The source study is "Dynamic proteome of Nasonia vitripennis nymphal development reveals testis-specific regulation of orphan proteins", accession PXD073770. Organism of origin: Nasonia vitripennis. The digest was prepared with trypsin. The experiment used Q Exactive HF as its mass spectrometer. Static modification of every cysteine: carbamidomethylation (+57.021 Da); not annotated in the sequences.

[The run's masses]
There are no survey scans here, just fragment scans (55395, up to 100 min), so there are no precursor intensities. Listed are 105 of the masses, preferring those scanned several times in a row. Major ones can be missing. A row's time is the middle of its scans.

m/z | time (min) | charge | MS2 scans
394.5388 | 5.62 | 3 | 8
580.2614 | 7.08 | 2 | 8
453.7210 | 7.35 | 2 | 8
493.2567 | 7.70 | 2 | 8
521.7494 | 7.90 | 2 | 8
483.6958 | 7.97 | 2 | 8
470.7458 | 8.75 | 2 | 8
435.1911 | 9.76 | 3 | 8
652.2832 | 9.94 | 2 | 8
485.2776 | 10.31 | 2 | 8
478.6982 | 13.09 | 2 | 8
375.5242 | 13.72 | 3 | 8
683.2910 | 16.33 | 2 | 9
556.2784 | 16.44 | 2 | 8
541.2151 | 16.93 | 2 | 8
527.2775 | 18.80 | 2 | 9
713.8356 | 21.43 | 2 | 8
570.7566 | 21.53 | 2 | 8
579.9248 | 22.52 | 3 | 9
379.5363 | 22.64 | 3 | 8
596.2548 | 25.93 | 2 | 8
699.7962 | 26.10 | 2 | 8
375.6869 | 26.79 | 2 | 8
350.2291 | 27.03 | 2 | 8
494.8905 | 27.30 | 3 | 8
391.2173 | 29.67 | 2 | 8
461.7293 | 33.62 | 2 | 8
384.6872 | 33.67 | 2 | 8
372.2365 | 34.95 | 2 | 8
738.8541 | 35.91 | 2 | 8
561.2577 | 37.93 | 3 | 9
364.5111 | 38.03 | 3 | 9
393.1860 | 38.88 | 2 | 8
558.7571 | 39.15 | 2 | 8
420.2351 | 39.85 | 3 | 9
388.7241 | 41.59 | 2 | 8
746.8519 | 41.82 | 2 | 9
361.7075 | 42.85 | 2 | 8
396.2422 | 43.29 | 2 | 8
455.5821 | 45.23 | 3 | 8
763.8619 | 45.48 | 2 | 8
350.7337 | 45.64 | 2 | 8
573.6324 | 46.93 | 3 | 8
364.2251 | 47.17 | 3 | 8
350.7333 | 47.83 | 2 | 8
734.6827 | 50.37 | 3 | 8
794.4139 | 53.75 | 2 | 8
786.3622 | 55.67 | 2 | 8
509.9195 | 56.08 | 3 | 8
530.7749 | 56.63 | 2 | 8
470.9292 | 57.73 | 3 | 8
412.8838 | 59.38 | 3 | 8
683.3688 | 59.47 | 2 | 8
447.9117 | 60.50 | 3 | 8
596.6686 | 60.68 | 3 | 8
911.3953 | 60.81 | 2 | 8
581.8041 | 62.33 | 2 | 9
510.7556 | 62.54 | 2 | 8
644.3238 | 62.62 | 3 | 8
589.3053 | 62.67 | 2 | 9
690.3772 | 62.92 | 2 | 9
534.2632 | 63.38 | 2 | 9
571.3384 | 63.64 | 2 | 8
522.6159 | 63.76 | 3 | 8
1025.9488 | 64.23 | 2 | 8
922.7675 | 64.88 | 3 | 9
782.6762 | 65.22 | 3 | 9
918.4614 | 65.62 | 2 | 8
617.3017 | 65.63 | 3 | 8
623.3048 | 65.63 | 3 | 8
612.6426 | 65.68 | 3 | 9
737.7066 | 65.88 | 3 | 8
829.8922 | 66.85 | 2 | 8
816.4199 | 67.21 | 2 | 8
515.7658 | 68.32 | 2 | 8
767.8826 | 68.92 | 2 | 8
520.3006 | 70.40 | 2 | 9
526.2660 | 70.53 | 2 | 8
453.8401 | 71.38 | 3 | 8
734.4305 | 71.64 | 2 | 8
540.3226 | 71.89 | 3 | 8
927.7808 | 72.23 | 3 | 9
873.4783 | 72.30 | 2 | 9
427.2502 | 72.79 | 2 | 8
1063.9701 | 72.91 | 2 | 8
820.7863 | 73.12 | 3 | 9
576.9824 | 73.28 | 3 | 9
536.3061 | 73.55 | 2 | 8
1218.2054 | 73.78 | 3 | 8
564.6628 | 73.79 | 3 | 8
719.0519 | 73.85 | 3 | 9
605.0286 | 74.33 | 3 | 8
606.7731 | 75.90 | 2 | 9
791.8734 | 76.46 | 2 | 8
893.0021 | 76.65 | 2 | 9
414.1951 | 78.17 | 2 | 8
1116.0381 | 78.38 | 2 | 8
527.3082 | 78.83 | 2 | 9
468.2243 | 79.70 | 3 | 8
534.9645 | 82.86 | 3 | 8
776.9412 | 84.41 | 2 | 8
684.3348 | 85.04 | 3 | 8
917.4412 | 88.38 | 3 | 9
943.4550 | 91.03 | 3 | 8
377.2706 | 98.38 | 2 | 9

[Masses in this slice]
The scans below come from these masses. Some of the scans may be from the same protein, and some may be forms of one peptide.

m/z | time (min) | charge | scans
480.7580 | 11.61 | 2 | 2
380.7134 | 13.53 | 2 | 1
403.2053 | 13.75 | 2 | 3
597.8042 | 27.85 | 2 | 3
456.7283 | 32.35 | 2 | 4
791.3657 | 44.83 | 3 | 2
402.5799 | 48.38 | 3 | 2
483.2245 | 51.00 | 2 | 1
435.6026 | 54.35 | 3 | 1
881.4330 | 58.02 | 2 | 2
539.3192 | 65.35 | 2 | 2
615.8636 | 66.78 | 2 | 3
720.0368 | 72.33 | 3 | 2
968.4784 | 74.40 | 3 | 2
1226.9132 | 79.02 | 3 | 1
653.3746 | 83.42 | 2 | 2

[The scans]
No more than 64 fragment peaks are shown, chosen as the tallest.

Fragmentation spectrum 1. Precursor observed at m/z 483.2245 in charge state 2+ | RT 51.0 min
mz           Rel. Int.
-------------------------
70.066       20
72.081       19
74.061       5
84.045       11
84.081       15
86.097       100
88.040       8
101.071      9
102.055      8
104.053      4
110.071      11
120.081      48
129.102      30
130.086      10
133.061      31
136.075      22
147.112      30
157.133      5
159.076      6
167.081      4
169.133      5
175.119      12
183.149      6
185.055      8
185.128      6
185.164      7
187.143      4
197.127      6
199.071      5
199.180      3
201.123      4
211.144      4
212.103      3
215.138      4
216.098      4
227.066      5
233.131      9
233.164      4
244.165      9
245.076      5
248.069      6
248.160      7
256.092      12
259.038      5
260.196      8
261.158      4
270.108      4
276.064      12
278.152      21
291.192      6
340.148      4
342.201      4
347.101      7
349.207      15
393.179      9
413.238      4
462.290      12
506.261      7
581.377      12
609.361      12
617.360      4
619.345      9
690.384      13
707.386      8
Fragment annotation:
mz,ion
147.112,y1 +K
278.152,y2 +M
393.179,y3 +D
506.261,y4 +I
619.345,y5 +L
690.384,y6 +A
276.064,b2 +DC
347.101,b3 +A
129.102,y1-18
130.086,y1-17
88.040,a1
248.069,a2
342.201,int. LID
413.238,int. ALID
84.081,imm. K-17
86.097,imm. L/I
104.053,imm. M
Suggested sequence: DCALIDMK
Estimated probability: 99%

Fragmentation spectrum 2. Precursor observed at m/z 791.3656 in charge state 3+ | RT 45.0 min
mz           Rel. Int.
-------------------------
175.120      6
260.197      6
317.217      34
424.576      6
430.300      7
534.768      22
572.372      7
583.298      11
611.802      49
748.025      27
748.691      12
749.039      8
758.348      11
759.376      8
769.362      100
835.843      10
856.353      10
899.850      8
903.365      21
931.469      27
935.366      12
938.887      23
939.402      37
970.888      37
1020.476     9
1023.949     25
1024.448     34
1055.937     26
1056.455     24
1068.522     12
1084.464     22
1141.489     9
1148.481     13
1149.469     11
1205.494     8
Fragment annotation: none made
Suggested sequence: not identified

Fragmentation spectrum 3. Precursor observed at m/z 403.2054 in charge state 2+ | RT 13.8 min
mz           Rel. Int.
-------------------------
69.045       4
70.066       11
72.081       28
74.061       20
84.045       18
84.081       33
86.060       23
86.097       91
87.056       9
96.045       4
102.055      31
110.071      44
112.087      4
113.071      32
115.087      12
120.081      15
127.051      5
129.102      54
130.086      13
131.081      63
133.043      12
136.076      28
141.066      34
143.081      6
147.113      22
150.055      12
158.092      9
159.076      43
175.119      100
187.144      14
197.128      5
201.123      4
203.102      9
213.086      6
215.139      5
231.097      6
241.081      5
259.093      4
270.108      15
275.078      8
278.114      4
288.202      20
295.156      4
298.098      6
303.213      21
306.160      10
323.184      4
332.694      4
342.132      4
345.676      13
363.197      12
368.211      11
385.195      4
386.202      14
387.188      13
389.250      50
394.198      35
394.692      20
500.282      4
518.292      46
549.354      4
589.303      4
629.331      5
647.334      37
Fragment annotation:
mz,ion
175.119,y1 +R
288.202,y2 +L
389.250,y3 +T
518.292,y4 +E
647.334,y5 +E
159.076,b2 +GT
158.092,y1-17
500.282,y4-18
141.066,b2-18
270.108,b3-18
131.081,a2
394.198,parent-18^2
394.692,parent-17^2
187.144,int. TL-28
197.128,int. TL-18
203.102,int. TE-28
213.086,int. TE-18
215.139,int. TL
231.097,int. TE
241.081,int. EE-18
259.093,int. EE
74.061,imm. T
84.045,imm. E-18
86.097,imm. L/I
102.055,imm. E
112.087,imm. R-17
Suggested sequence: GTEETLR
Estimated probability: 90%

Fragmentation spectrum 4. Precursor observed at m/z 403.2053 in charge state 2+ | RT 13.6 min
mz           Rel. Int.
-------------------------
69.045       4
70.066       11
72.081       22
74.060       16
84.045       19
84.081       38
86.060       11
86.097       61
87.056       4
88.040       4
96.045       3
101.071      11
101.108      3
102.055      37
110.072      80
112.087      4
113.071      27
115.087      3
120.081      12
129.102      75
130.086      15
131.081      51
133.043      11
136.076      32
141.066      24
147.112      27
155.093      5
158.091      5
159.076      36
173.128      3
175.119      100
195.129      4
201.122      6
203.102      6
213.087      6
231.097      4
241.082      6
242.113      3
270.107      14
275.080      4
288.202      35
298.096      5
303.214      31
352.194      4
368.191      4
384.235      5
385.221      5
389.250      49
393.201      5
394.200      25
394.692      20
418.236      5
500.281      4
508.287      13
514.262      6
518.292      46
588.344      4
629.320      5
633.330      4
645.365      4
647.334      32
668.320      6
The same precursor as scan 3 and at about the same time. Recurring here: scan 3's b2, y1, y2, y3, y4 and y5.
Fragment annotation:
mz,ion
175.119,y1 +R
288.202,y2 +L
389.250,y3 +T
518.292,y4 +E
647.334,y5 +E
159.076,b2 +GT
158.091,y1-17
500.281,y4-18
629.320,y5-18
141.066,b2-18
270.107,b3-18
131.081,a2
394.200,parent-18^2
394.692,parent-17^2
203.102,int. TE-28
213.087,int. TE-18
231.097,int. TE
74.060,imm. T
84.045,imm. E-18
86.097,imm. L/I
102.055,imm. E
112.087,imm. R-17
Suggested sequence: GTEETLR
Estimated probability: 90%

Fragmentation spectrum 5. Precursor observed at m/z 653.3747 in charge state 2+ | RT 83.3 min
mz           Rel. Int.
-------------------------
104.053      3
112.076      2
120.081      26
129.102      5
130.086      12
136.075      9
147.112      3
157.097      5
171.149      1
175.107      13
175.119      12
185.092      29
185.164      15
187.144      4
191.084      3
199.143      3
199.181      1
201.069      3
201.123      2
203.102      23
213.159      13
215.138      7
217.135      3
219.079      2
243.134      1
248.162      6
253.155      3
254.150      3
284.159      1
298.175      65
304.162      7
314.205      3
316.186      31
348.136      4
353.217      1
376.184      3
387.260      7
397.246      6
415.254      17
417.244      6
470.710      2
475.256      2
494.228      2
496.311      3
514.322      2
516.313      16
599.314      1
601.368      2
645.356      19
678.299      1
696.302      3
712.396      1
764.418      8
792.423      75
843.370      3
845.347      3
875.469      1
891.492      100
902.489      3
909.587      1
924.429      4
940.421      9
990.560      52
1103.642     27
Fragment annotation:
mz,ion
175.119,y1 +R
304.162,y2 +E
417.244,y3 +L
516.313,y4 +V
645.356,y5 +E
792.423,y6 +F
891.492,y7 +V
990.560,y8 +V
1103.642,y9 +L
203.102,b2 +TT
316.186,b3 +L
415.254,b4 +V
514.322,b5 +V
185.092,b2-18
298.175,b3-18
397.246,b4-18
496.311,b5-18
175.107,a2
387.260,a4
171.149,int. VV-28
185.164,int. LV-28
187.144,int. TL-28
199.143,int. VV
213.159,int. LV
215.138,int. TL
243.134,int. LE
314.205,int. TLV
376.184,int. VFE
475.256,int. VVFE
120.081,imm. F
Suggested sequence: TTLVVFEVLER
Estimated probability: 99%

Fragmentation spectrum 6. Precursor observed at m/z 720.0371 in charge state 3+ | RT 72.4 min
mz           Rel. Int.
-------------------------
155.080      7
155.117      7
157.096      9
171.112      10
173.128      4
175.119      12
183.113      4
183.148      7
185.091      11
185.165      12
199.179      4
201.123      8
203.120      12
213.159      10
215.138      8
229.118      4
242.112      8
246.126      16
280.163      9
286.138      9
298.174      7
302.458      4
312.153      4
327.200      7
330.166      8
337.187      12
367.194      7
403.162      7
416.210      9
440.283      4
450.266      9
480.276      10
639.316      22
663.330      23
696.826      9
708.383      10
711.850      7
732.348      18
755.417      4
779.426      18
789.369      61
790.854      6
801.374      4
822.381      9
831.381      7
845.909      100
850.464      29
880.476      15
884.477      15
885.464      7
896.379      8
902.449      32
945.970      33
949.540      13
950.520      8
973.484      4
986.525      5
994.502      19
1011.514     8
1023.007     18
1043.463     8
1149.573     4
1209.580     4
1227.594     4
Fragment annotation:
mz,ion
175.119,y1 +R
246.126,y3^2 +CR
639.316,y10^2
696.826,y11^2 +D
732.348,y12^2 +A
789.369,y13^2 +N
845.909,y14^2 +L
902.449,y15^2 +I
945.970,y16^2 +S
994.502,y17^2 +P
663.330,y17^3
1023.007,y18^2 +G
171.112,b2 +IG
337.187,b4-18
450.266,b5-18
155.080,int. GP
157.096,int. PS-28
173.128,int. SI-28
183.113,int. SI-18
185.091,int. PS
201.123,int. SI
229.118,int. DL
242.112,int. GPS
280.163,int. PSI-18
298.174,int. PSI
312.153,int. LSE-18
330.166,int. LSE
416.210,int. SQLS
Suggested sequence: IGPSILNADLSQLSEECRR
Estimated probability: 99%

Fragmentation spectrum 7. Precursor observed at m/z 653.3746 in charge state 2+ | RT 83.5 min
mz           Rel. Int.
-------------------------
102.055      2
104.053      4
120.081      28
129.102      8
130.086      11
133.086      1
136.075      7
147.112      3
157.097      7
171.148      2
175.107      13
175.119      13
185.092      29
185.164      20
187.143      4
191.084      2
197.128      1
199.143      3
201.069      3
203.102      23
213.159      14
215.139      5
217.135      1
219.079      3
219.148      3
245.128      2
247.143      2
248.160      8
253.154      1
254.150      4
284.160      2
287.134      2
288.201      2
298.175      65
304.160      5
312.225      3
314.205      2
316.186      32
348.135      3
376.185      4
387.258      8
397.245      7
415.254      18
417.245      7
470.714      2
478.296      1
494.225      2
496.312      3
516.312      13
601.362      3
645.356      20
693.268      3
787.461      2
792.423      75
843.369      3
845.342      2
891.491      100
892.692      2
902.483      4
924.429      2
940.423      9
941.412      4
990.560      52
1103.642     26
Same precursor as scan 5 and at about the same time. Recurring here: scan 5's y2, y3, y4, y5, y6, y7, y8 and y9.
Fragment annotation:
mz,ion
175.119,y1 +R
304.160,y2 +E
417.245,y3 +L
516.312,y4 +V
645.356,y5 +E
792.423,y6 +F
891.491,y7 +V
990.560,y8 +V
1103.642,y9 +L
203.102,b2 +TT
316.186,b3 +L
415.254,b4 +V
287.134,y2-17
185.092,b2-18
298.175,b3-18
397.245,b4-18
496.312,b5-18
175.107,a2
387.258,a4
171.148,int. VV-28
185.164,int. LV-28
187.143,int. TL-28
197.128,int. TL-18
199.143,int. VV
213.159,int. LV
215.139,int. TL
219.148,int. VF-28
247.143,int. VF
312.225,int. LVV
314.205,int. TLV
376.185,int. VFE
102.055,imm. E
120.081,imm. F
Suggested sequence: TTLVVFEVLER
Estimated probability: 99%

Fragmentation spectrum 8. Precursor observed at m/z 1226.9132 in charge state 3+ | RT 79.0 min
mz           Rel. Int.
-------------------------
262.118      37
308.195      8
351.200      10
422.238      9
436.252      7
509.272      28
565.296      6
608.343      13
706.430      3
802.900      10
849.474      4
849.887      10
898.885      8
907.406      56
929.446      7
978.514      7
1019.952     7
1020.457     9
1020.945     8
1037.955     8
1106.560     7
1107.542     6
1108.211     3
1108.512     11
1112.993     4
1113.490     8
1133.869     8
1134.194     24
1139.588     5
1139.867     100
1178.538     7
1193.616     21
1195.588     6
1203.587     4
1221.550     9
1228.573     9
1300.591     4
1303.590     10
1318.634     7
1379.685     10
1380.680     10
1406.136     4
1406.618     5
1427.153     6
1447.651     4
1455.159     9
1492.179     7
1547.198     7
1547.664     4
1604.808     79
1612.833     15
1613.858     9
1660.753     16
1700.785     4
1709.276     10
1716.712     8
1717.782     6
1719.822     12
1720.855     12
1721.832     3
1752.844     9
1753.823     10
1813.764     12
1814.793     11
Fragment annotation:
mz,ion
351.200,y3 +GFK
422.238,y4 +A
509.272,y5 +S
608.343,y6 +V
849.474,y8 +QI
978.514,y9 +E
1106.560,y10 +Q
1193.616,y11 +S
1379.685,y12 +W
1604.808,y14 +PQ
802.900,y14^2
1719.822,y15 +D
1427.153,y24^2
1660.753,y28^2
1709.276,y29^2 +P
1139.867,y29^3
262.118,b2 +FN
1037.955,b17^2
1547.198,y26-17^2
1700.785,y29-17^2
1203.587,b10-18
1406.618,b23-18^2
308.195,int. PPL
436.252,int. PPLQ
565.296,int. PPLQE
1380.680,y12 iso1
Suggested sequence: FNPPLQETFFKDDENHDPQWSQEQIVSAGFK
Estimated probability: 90%

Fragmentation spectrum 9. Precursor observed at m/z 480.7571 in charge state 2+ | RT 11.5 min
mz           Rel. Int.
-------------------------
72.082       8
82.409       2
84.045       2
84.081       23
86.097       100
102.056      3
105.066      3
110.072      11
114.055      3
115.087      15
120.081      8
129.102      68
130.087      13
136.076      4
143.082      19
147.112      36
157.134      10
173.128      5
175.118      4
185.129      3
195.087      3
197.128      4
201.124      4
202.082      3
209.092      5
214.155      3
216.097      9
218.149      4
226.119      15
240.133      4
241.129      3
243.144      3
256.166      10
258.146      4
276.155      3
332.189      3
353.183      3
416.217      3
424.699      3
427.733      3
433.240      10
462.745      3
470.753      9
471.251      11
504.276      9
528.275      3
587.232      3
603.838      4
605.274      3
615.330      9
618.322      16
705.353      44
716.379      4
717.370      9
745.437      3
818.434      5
Fragment annotation:
mz,ion
147.112,y1 +K
218.149,y2 +A
332.189,y3 +N
433.240,y4 +T
504.276,y5 +A
618.322,y6 +N
705.353,y7 +S
353.183,y7^2
818.434,y8 +I
143.082,b2 +AA
256.166,b3 +I
528.275,b6 +SNA
129.102,y1-18
130.087,y1-17
201.124,y2-17
416.217,y4-17
115.087,a2
157.134,int. AI-28
185.129,int. AI
202.082,int. SN
216.097,int. TN
84.081,imm. K-17
86.097,imm. L/I
Suggested sequence: AAISNATNAK
Estimated probability: 99%

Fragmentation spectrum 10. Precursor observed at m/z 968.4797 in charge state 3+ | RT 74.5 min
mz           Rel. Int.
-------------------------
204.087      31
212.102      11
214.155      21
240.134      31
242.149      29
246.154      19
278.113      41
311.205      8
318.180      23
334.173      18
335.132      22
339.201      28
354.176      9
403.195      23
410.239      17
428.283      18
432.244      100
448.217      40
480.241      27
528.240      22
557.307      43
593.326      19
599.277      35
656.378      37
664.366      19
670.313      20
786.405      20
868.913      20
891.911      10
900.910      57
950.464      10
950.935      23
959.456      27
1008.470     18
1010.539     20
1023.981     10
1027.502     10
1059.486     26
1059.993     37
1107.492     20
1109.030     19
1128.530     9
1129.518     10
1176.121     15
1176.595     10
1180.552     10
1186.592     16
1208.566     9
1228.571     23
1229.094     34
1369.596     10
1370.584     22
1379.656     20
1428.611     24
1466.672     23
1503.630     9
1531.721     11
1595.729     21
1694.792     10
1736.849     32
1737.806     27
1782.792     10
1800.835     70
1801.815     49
Fragment annotation: none made
Suggested sequence: no confident match

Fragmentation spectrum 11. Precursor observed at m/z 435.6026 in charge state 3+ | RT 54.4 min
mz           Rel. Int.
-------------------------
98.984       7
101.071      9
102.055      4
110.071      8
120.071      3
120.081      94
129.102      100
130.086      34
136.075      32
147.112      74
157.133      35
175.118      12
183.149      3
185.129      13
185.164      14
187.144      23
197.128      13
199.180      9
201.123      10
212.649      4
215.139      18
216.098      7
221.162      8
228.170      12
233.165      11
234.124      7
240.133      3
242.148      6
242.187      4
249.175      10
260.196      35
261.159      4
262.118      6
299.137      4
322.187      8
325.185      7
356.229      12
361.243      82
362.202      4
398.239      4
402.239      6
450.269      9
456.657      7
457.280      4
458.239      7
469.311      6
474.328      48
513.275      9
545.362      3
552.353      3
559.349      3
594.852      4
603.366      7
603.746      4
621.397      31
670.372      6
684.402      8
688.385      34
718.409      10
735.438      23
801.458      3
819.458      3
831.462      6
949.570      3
Fragment annotation:
mz,ion
147.112,y1 +K
260.196,y2 +L
361.243,y3 +T
474.328,y4 +I
621.397,y5 +F
735.438,y6 +N
949.570,y8 +LT
603.366,y10^2 +KQ
228.170,b2 +VK
356.229,b3 +Q
469.311,b4 +L
684.402,b6 +TN
129.102,y1-18
130.086,y1-17
242.187,y2-18
718.409,y6-17
819.458,y7-17
594.852,y10-17^2
552.353,b5-18
187.144,int. LT-28
197.128,int. LT-18
215.139,int. LT
216.098,int. TN
233.165,int. FI-28
234.124,int. NF-28
242.148,int. QL
261.159,int. FI
262.118,int. NF
101.071,imm. Q
120.081,imm. F
Suggested sequence: VKQLTNFITLK
Estimated probability: 99%

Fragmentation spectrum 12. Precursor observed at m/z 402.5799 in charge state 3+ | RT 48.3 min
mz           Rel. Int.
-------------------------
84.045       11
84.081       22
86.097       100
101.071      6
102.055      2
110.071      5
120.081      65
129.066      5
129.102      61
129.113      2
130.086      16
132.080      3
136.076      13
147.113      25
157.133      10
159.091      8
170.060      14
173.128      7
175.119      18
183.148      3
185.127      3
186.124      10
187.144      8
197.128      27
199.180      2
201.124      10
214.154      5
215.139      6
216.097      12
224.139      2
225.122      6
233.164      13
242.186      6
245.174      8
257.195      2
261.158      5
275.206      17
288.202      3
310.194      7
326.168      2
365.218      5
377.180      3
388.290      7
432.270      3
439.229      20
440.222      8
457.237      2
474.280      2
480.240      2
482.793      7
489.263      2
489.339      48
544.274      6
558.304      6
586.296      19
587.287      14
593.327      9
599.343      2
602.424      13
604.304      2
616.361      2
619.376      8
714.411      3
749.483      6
Fragment annotation:
mz,ion
147.113,y1 +K
275.206,y2 +K
388.290,y3 +L
489.339,y4 +T
245.174,y4^2
602.424,y5 +I
749.483,y6 +F
432.270,y7^2 +N
482.793,y8^2 +T
457.237,b4
604.304,b5 +F
129.102,y1-18
130.086,y1-17
257.195,y2-18
474.280,y8-17^2
224.139,b2-18
225.122,b2-17
326.168,b3-17
439.229,b4-18
586.296,b5-18
587.287,b5-17
101.071,a1
214.154,a2
187.144,int. LT-28
197.128,int. LT-18
215.139,int. LT
216.097,int. TN
233.164,int. FI-28
242.186,int. LK
261.158,int. FI
84.045,imm. Q-17
84.081,imm. K-17
86.097,imm. L/I
120.081,imm. F
Suggested sequence: QLTNFITLKK
Estimated probability: 99%

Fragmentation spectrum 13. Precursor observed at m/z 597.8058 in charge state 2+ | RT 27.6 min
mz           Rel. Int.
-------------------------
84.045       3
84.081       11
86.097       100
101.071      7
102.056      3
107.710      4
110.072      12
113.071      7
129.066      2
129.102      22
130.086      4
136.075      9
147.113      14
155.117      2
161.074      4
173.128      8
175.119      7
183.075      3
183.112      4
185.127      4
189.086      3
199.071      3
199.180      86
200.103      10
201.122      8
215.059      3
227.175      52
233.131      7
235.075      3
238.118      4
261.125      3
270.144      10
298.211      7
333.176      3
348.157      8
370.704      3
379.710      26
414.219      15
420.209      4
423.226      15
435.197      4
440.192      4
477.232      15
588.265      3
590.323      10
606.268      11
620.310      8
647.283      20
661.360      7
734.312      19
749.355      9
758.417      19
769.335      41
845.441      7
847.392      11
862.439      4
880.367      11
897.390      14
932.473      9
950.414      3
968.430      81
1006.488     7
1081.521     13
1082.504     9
Fragment annotation:
mz,ion
147.113,y1 +K
333.176,y3 +GE
420.209,y4 +S
477.232,y5 +G
606.268,y6 +E
769.335,y7 +Y
897.390,y8 +Q
968.430,y9 +A
1081.521,y10 +L
227.175,b2 +IL
298.211,b3 +A
862.439,b8
129.102,y1-18
130.086,y1-17
588.265,y6-18
880.367,y8-17
440.192,y8-18^2
950.414,y9-18
199.180,a2
185.127,int. LA
200.103,int. AQ
84.045,imm. E-18
84.081,imm. K-17
86.097,imm. L/I
101.071,imm. Q
102.056,imm. E
136.075,imm. Y
Suggested sequence: ILAQYEGSGEK
Estimated probability: 99%

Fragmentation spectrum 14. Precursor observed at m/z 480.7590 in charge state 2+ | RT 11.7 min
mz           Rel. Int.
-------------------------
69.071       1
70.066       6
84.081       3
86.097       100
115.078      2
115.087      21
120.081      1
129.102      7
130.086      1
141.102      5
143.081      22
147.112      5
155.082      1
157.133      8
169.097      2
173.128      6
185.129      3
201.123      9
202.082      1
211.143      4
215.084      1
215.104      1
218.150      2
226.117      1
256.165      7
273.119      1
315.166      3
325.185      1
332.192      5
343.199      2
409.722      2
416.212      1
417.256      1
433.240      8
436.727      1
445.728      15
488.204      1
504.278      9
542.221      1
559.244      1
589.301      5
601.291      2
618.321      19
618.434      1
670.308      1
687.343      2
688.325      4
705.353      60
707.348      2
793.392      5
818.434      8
The same precursor as scan 9 and at about the same time. The peaks in common include scan 9's y1, y2, y3, y4, y5, y6, y7 and y8.
Fragment annotation:
mz,ion
147.112,y1 +K
218.150,y2 +A
332.192,y3 +N
433.240,y4 +T
504.278,y5 +A
618.321,y6 +N
705.353,y7 +S
818.434,y8 +I
409.722,y8^2
143.081,b2 +AA
256.165,b3 +I
343.199,b4 +S
129.102,y1-18
130.086,y1-17
201.123,y2-17
315.166,y3-17
416.212,y4-17
601.291,y6-17
687.343,y7-18
688.325,y7-17
436.727,y9-17^2
325.185,b4-18
115.087,a2
157.133,int. AI-28
185.129,int. AI
202.082,int. SN
273.119,int. SNA
84.081,imm. K-17
86.097,imm. L/I
Suggested sequence: AAISNATNAK
Estimated probability: 99%
Likely interfering peptide: APGFGDNRK, charge 2, m/z 481.25; its peaks: b2 169.097, b3 226.117, y3 417.256, y5 589.301, y7 793.392

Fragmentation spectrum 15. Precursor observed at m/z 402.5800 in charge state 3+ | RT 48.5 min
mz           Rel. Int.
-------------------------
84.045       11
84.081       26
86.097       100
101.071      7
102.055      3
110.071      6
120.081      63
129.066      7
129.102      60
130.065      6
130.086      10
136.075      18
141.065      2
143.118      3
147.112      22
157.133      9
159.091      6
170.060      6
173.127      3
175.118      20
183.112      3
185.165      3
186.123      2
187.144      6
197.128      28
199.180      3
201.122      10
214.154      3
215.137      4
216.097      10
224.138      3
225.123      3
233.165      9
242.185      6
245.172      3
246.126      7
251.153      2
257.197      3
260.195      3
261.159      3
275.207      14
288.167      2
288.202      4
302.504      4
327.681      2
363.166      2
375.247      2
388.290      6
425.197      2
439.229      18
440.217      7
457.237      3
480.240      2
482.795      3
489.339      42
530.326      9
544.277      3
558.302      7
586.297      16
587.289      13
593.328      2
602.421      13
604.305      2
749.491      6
The same precursor as scan 12 and at about the same time. The peaks in common include scan 12's y1, y2, y3, y4, y4^2, y5, y6 and y8^2.
Fragment annotation:
mz,ion
147.112,y1 +K
275.207,y2 +K
388.290,y3 +L
489.339,y4 +T
245.172,y4^2
602.421,y5 +I
749.491,y6 +F
375.247,y6^2
482.795,y8^2 +TN
457.237,b4
604.305,b5 +F
129.102,y1-18
130.086,y1-17
257.197,y2-18
530.326,y9-18^2
224.138,b2-18
225.123,b2-17
439.229,b4-18
440.217,b4-17
586.297,b5-18
101.071,a1
214.154,a2
187.144,int. LT-28
197.128,int. LT-18
215.137,int. LT
216.097,int. TN
233.165,int. FI-28
242.185,int. LK
261.159,int. FI
363.166,int. TNF
84.045,imm. Q-17
84.081,imm. K-17
86.097,imm. L/I
120.081,imm. F
Suggested sequence: QLTNFITLKK
Estimated probability: 99%

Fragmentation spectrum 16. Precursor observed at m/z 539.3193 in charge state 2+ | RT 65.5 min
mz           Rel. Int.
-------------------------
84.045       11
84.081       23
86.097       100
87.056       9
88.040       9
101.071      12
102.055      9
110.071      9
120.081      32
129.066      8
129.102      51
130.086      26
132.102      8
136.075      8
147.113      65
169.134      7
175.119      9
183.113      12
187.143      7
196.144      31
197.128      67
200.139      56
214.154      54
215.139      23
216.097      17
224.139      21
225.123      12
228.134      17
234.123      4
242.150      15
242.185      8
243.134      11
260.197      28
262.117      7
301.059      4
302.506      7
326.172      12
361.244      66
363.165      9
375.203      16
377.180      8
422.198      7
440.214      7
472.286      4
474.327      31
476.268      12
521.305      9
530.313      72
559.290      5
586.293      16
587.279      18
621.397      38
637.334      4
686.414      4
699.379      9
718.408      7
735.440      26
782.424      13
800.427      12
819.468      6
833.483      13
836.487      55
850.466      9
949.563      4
Compared with scan 12, this peptide measures about 128.09 Da lighter. Recurring here: that scan's y1. Moved by the same mass: scan 12's y3 to 260.197 (y2 here), y4 to 361.244 (y3 here), y5 to 474.327 (y4 here), y6 to 621.397 (y5 here).
Fragment annotation:
mz,ion
147.113,y1 +K
260.197,y2 +L
361.244,y3 +T
474.327,y4 +I
621.397,y5 +F
735.440,y6 +N
836.487,y7 +T
949.563,y8 +L
242.150,b2 +QL
129.102,y1-18
130.086,y1-17
242.185,y2-18
718.408,y6-17
819.468,y7-17
224.139,b2-18
225.123,b2-17
326.172,b3-17
440.214,b4-17
586.293,b5-18
587.279,b5-17
699.379,b6-18
800.427,b7-18
101.071,a1
214.154,a2
530.313,parent-18^2
187.143,int. LT-28
197.128,int. LT-18
215.139,int. LT
216.097,int. TN
234.123,int. NF-28
262.117,int. NF
363.165,int. TNF
375.203,int. NFI
84.045,imm. Q-17
84.081,imm. K-17
86.097,imm. L/I
87.056,imm. N
120.081,imm. F
Suggested sequence: QLTNFITLK
Estimated probability: 99%

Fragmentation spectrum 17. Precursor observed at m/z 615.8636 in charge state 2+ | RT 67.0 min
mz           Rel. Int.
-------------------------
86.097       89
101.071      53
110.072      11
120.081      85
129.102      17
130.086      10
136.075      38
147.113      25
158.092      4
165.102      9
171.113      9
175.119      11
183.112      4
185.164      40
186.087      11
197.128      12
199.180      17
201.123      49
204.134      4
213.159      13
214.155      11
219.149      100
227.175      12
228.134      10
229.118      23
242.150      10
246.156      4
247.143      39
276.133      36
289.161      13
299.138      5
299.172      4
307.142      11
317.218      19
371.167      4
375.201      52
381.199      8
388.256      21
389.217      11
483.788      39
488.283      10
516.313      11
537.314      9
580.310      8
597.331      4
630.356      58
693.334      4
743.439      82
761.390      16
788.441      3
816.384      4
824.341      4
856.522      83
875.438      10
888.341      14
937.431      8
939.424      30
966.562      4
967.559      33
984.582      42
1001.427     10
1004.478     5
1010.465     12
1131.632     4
Fragment annotation:
mz,ion
147.113,y1 +K
317.218,y3 +GI
388.256,y4 +A
516.313,y5 +Q
630.356,y6 +N
743.439,y7 +L
856.522,y8 +L
984.582,y9 +Q
247.143,b2 +VF
375.201,b3 +Q
488.283,b4 +L
129.102,y1-18
130.086,y1-17
967.559,y9-17
219.149,a2
171.113,int. GI
199.180,int. LL-28
214.155,int. QL-28
227.175,int. LL
228.134,int. LN
242.150,int. QL
276.133,int. FQ
371.167,int. NQAG
389.217,int. FQL
86.097,imm. L/I
101.071,imm. Q
120.081,imm. F
Suggested sequence: VFQLLNQAGIK
Estimated probability: 99%

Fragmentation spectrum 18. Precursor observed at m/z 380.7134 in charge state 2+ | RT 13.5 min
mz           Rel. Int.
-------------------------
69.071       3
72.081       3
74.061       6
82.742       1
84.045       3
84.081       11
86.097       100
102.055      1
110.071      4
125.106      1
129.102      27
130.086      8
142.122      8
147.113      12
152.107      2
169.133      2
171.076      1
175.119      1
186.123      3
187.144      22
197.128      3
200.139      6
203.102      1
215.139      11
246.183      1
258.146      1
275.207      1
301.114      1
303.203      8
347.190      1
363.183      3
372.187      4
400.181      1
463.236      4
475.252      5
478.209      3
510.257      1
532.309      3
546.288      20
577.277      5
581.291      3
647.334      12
Fragment annotation:
mz,ion
147.113,y1 +K
246.183,y2 +V
303.203,y3 +G
475.252,y5 +GD
546.288,y6 +A
647.334,y7 +T
215.139,b2 +IT
129.102,y1-18
130.086,y1-17
197.128,b2-18
187.144,a2
301.114,int. AGDG
72.081,imm. V
74.061,imm. T
84.081,imm. K-17
86.097,imm. L/I
Suggested sequence: ITAGDGVK
Estimated probability: 99%

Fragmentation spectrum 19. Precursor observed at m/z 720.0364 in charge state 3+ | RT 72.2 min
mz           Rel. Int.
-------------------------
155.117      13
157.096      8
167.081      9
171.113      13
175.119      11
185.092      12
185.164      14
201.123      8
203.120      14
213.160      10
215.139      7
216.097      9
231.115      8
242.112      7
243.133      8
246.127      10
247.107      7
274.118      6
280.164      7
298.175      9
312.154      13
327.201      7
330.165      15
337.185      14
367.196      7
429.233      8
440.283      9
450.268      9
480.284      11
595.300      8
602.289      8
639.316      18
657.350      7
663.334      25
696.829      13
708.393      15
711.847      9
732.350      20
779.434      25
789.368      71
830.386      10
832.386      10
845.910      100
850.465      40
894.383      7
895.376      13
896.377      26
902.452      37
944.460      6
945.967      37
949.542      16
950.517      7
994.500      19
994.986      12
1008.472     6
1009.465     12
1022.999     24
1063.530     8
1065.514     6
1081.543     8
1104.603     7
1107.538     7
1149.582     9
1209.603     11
Same precursor as scan 6 and at about the same time. The peaks in common include scan 6's y12^2, y13^2, y14^2, y15^2, y16^2, y17^2, y17^3 and y18^2.
Fragment annotation:
mz,ion
175.119,y1 +R
246.127,y3^2 +CR
639.316,y10^2
696.829,y11^2 +D
732.350,y12^2 +A
789.368,y13^2 +N
845.910,y14^2 +L
902.452,y15^2 +I
945.967,y16^2 +S
994.500,y17^2 +P
663.334,y17^3
1022.999,y18^2 +G
171.113,b2 +IG
337.185,b4-18
450.268,b5-18
157.096,int. PS-28
167.081,int. PS-18
185.092,int. PS
201.123,int. SI
216.097,int. SQ
242.112,int. GPS
280.164,int. PSI-18
298.175,int. PSI
312.154,int. LSE-18
330.165,int. LSE
Suggested sequence: IGPSILNADLSQLSEECRR
Estimated probability: 99%

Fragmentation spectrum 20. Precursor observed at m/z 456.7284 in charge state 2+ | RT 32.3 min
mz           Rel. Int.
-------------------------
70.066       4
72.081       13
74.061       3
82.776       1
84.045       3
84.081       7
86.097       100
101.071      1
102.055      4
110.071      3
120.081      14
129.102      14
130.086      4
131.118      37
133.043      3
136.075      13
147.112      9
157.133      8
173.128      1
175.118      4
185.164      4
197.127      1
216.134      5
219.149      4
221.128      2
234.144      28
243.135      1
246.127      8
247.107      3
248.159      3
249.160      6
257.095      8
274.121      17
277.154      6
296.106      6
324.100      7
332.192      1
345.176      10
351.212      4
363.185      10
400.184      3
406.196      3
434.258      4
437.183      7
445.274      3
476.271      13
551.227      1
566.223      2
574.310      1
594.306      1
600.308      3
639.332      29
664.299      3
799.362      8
Fragment annotation:
mz,ion
147.112,y1 +K
234.144,y2 +S
363.185,y3 +E
476.271,y4 +L
639.332,y5 +Y
799.362,y6 +C
400.184,y6^2
274.121,b2 +LC
437.183,b3 +Y
129.102,y1-18
130.086,y1-17
216.134,y2-18
345.176,y3-18
246.127,a2
243.135,int. LE
249.160,int. YL-28
277.154,int. YL
296.106,int. CY-28
324.100,int. CY
406.196,int. YLE
566.223,int. CYLE
84.045,imm. E-18
84.081,imm. K-17
86.097,imm. L/I
102.055,imm. E
133.043,imm. C(cam)
136.075,imm. Y
Suggested sequence: LCYLESK
Estimated probability: 99%

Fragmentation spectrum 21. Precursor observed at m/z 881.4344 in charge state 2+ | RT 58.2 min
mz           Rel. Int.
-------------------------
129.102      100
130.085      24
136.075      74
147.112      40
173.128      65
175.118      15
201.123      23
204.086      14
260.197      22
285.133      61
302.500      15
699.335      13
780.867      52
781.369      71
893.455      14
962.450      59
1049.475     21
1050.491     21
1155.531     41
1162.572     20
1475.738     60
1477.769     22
Fragment annotation: none made
Suggested sequence: unknown

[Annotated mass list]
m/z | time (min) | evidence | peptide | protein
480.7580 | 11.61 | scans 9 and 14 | AAISNATNAK | PurE domain-containing protein (A0A7M7G957)
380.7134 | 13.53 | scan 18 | ITAGDGVK | PurE domain-containing protein (A0A7M7G957)
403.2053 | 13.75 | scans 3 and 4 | GTEETLR | PurE domain-containing protein (A0A7M7G957)
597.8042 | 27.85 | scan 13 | ILAQYEGSGEK | PurE domain-containing protein (A0A7M7G957)
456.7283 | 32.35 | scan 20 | LCYLESK | PurE domain-containing protein (A0A7M7G957)
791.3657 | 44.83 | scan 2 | unlabelled | -
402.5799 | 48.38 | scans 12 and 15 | QLTNFITLKK | PurE domain-containing protein (A0A7M7G957)
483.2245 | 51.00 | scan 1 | DCALIDMK | PurE domain-containing protein (A0A7M7G957)
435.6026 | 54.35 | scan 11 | VKQLTNFITLK | PurE domain-containing protein (A0A7M7G957)
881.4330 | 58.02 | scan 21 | unlabelled | -
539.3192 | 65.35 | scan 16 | QLTNFITLK | PurE domain-containing protein (A0A7M7G957)
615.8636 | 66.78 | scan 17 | VFQLLNQAGIK | PurE domain-containing protein (A0A7M7G957)
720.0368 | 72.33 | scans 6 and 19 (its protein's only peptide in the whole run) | IGPSILNADLSQLSEECRR | Ribulose-phosphate 3-epimerase (A0A7M7J7X9) (rests on one peptide)
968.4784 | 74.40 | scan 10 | unlabelled | -
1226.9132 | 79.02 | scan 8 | FNPPLQETFFKDDENHDPQWSQEQIVSAGFK | PurE domain-containing protein (A0A7M7G957)
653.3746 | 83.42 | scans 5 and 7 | TTLVVFEVLER | PurE domain-containing protein (A0A7M7G957)

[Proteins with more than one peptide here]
- Scans 1, 3, 4, 5, 7, 8, 9, 11, 12, 13, 14, 15, 16, 17, 18 and 20: 12 peptides of PurE domain-containing protein (100122105, A0A7M7G957). These scans cover residues 27-33, 36-43, 51-71, 118-148, 165-175, 181-188, 300-317 and 399-410 of its 421 residues.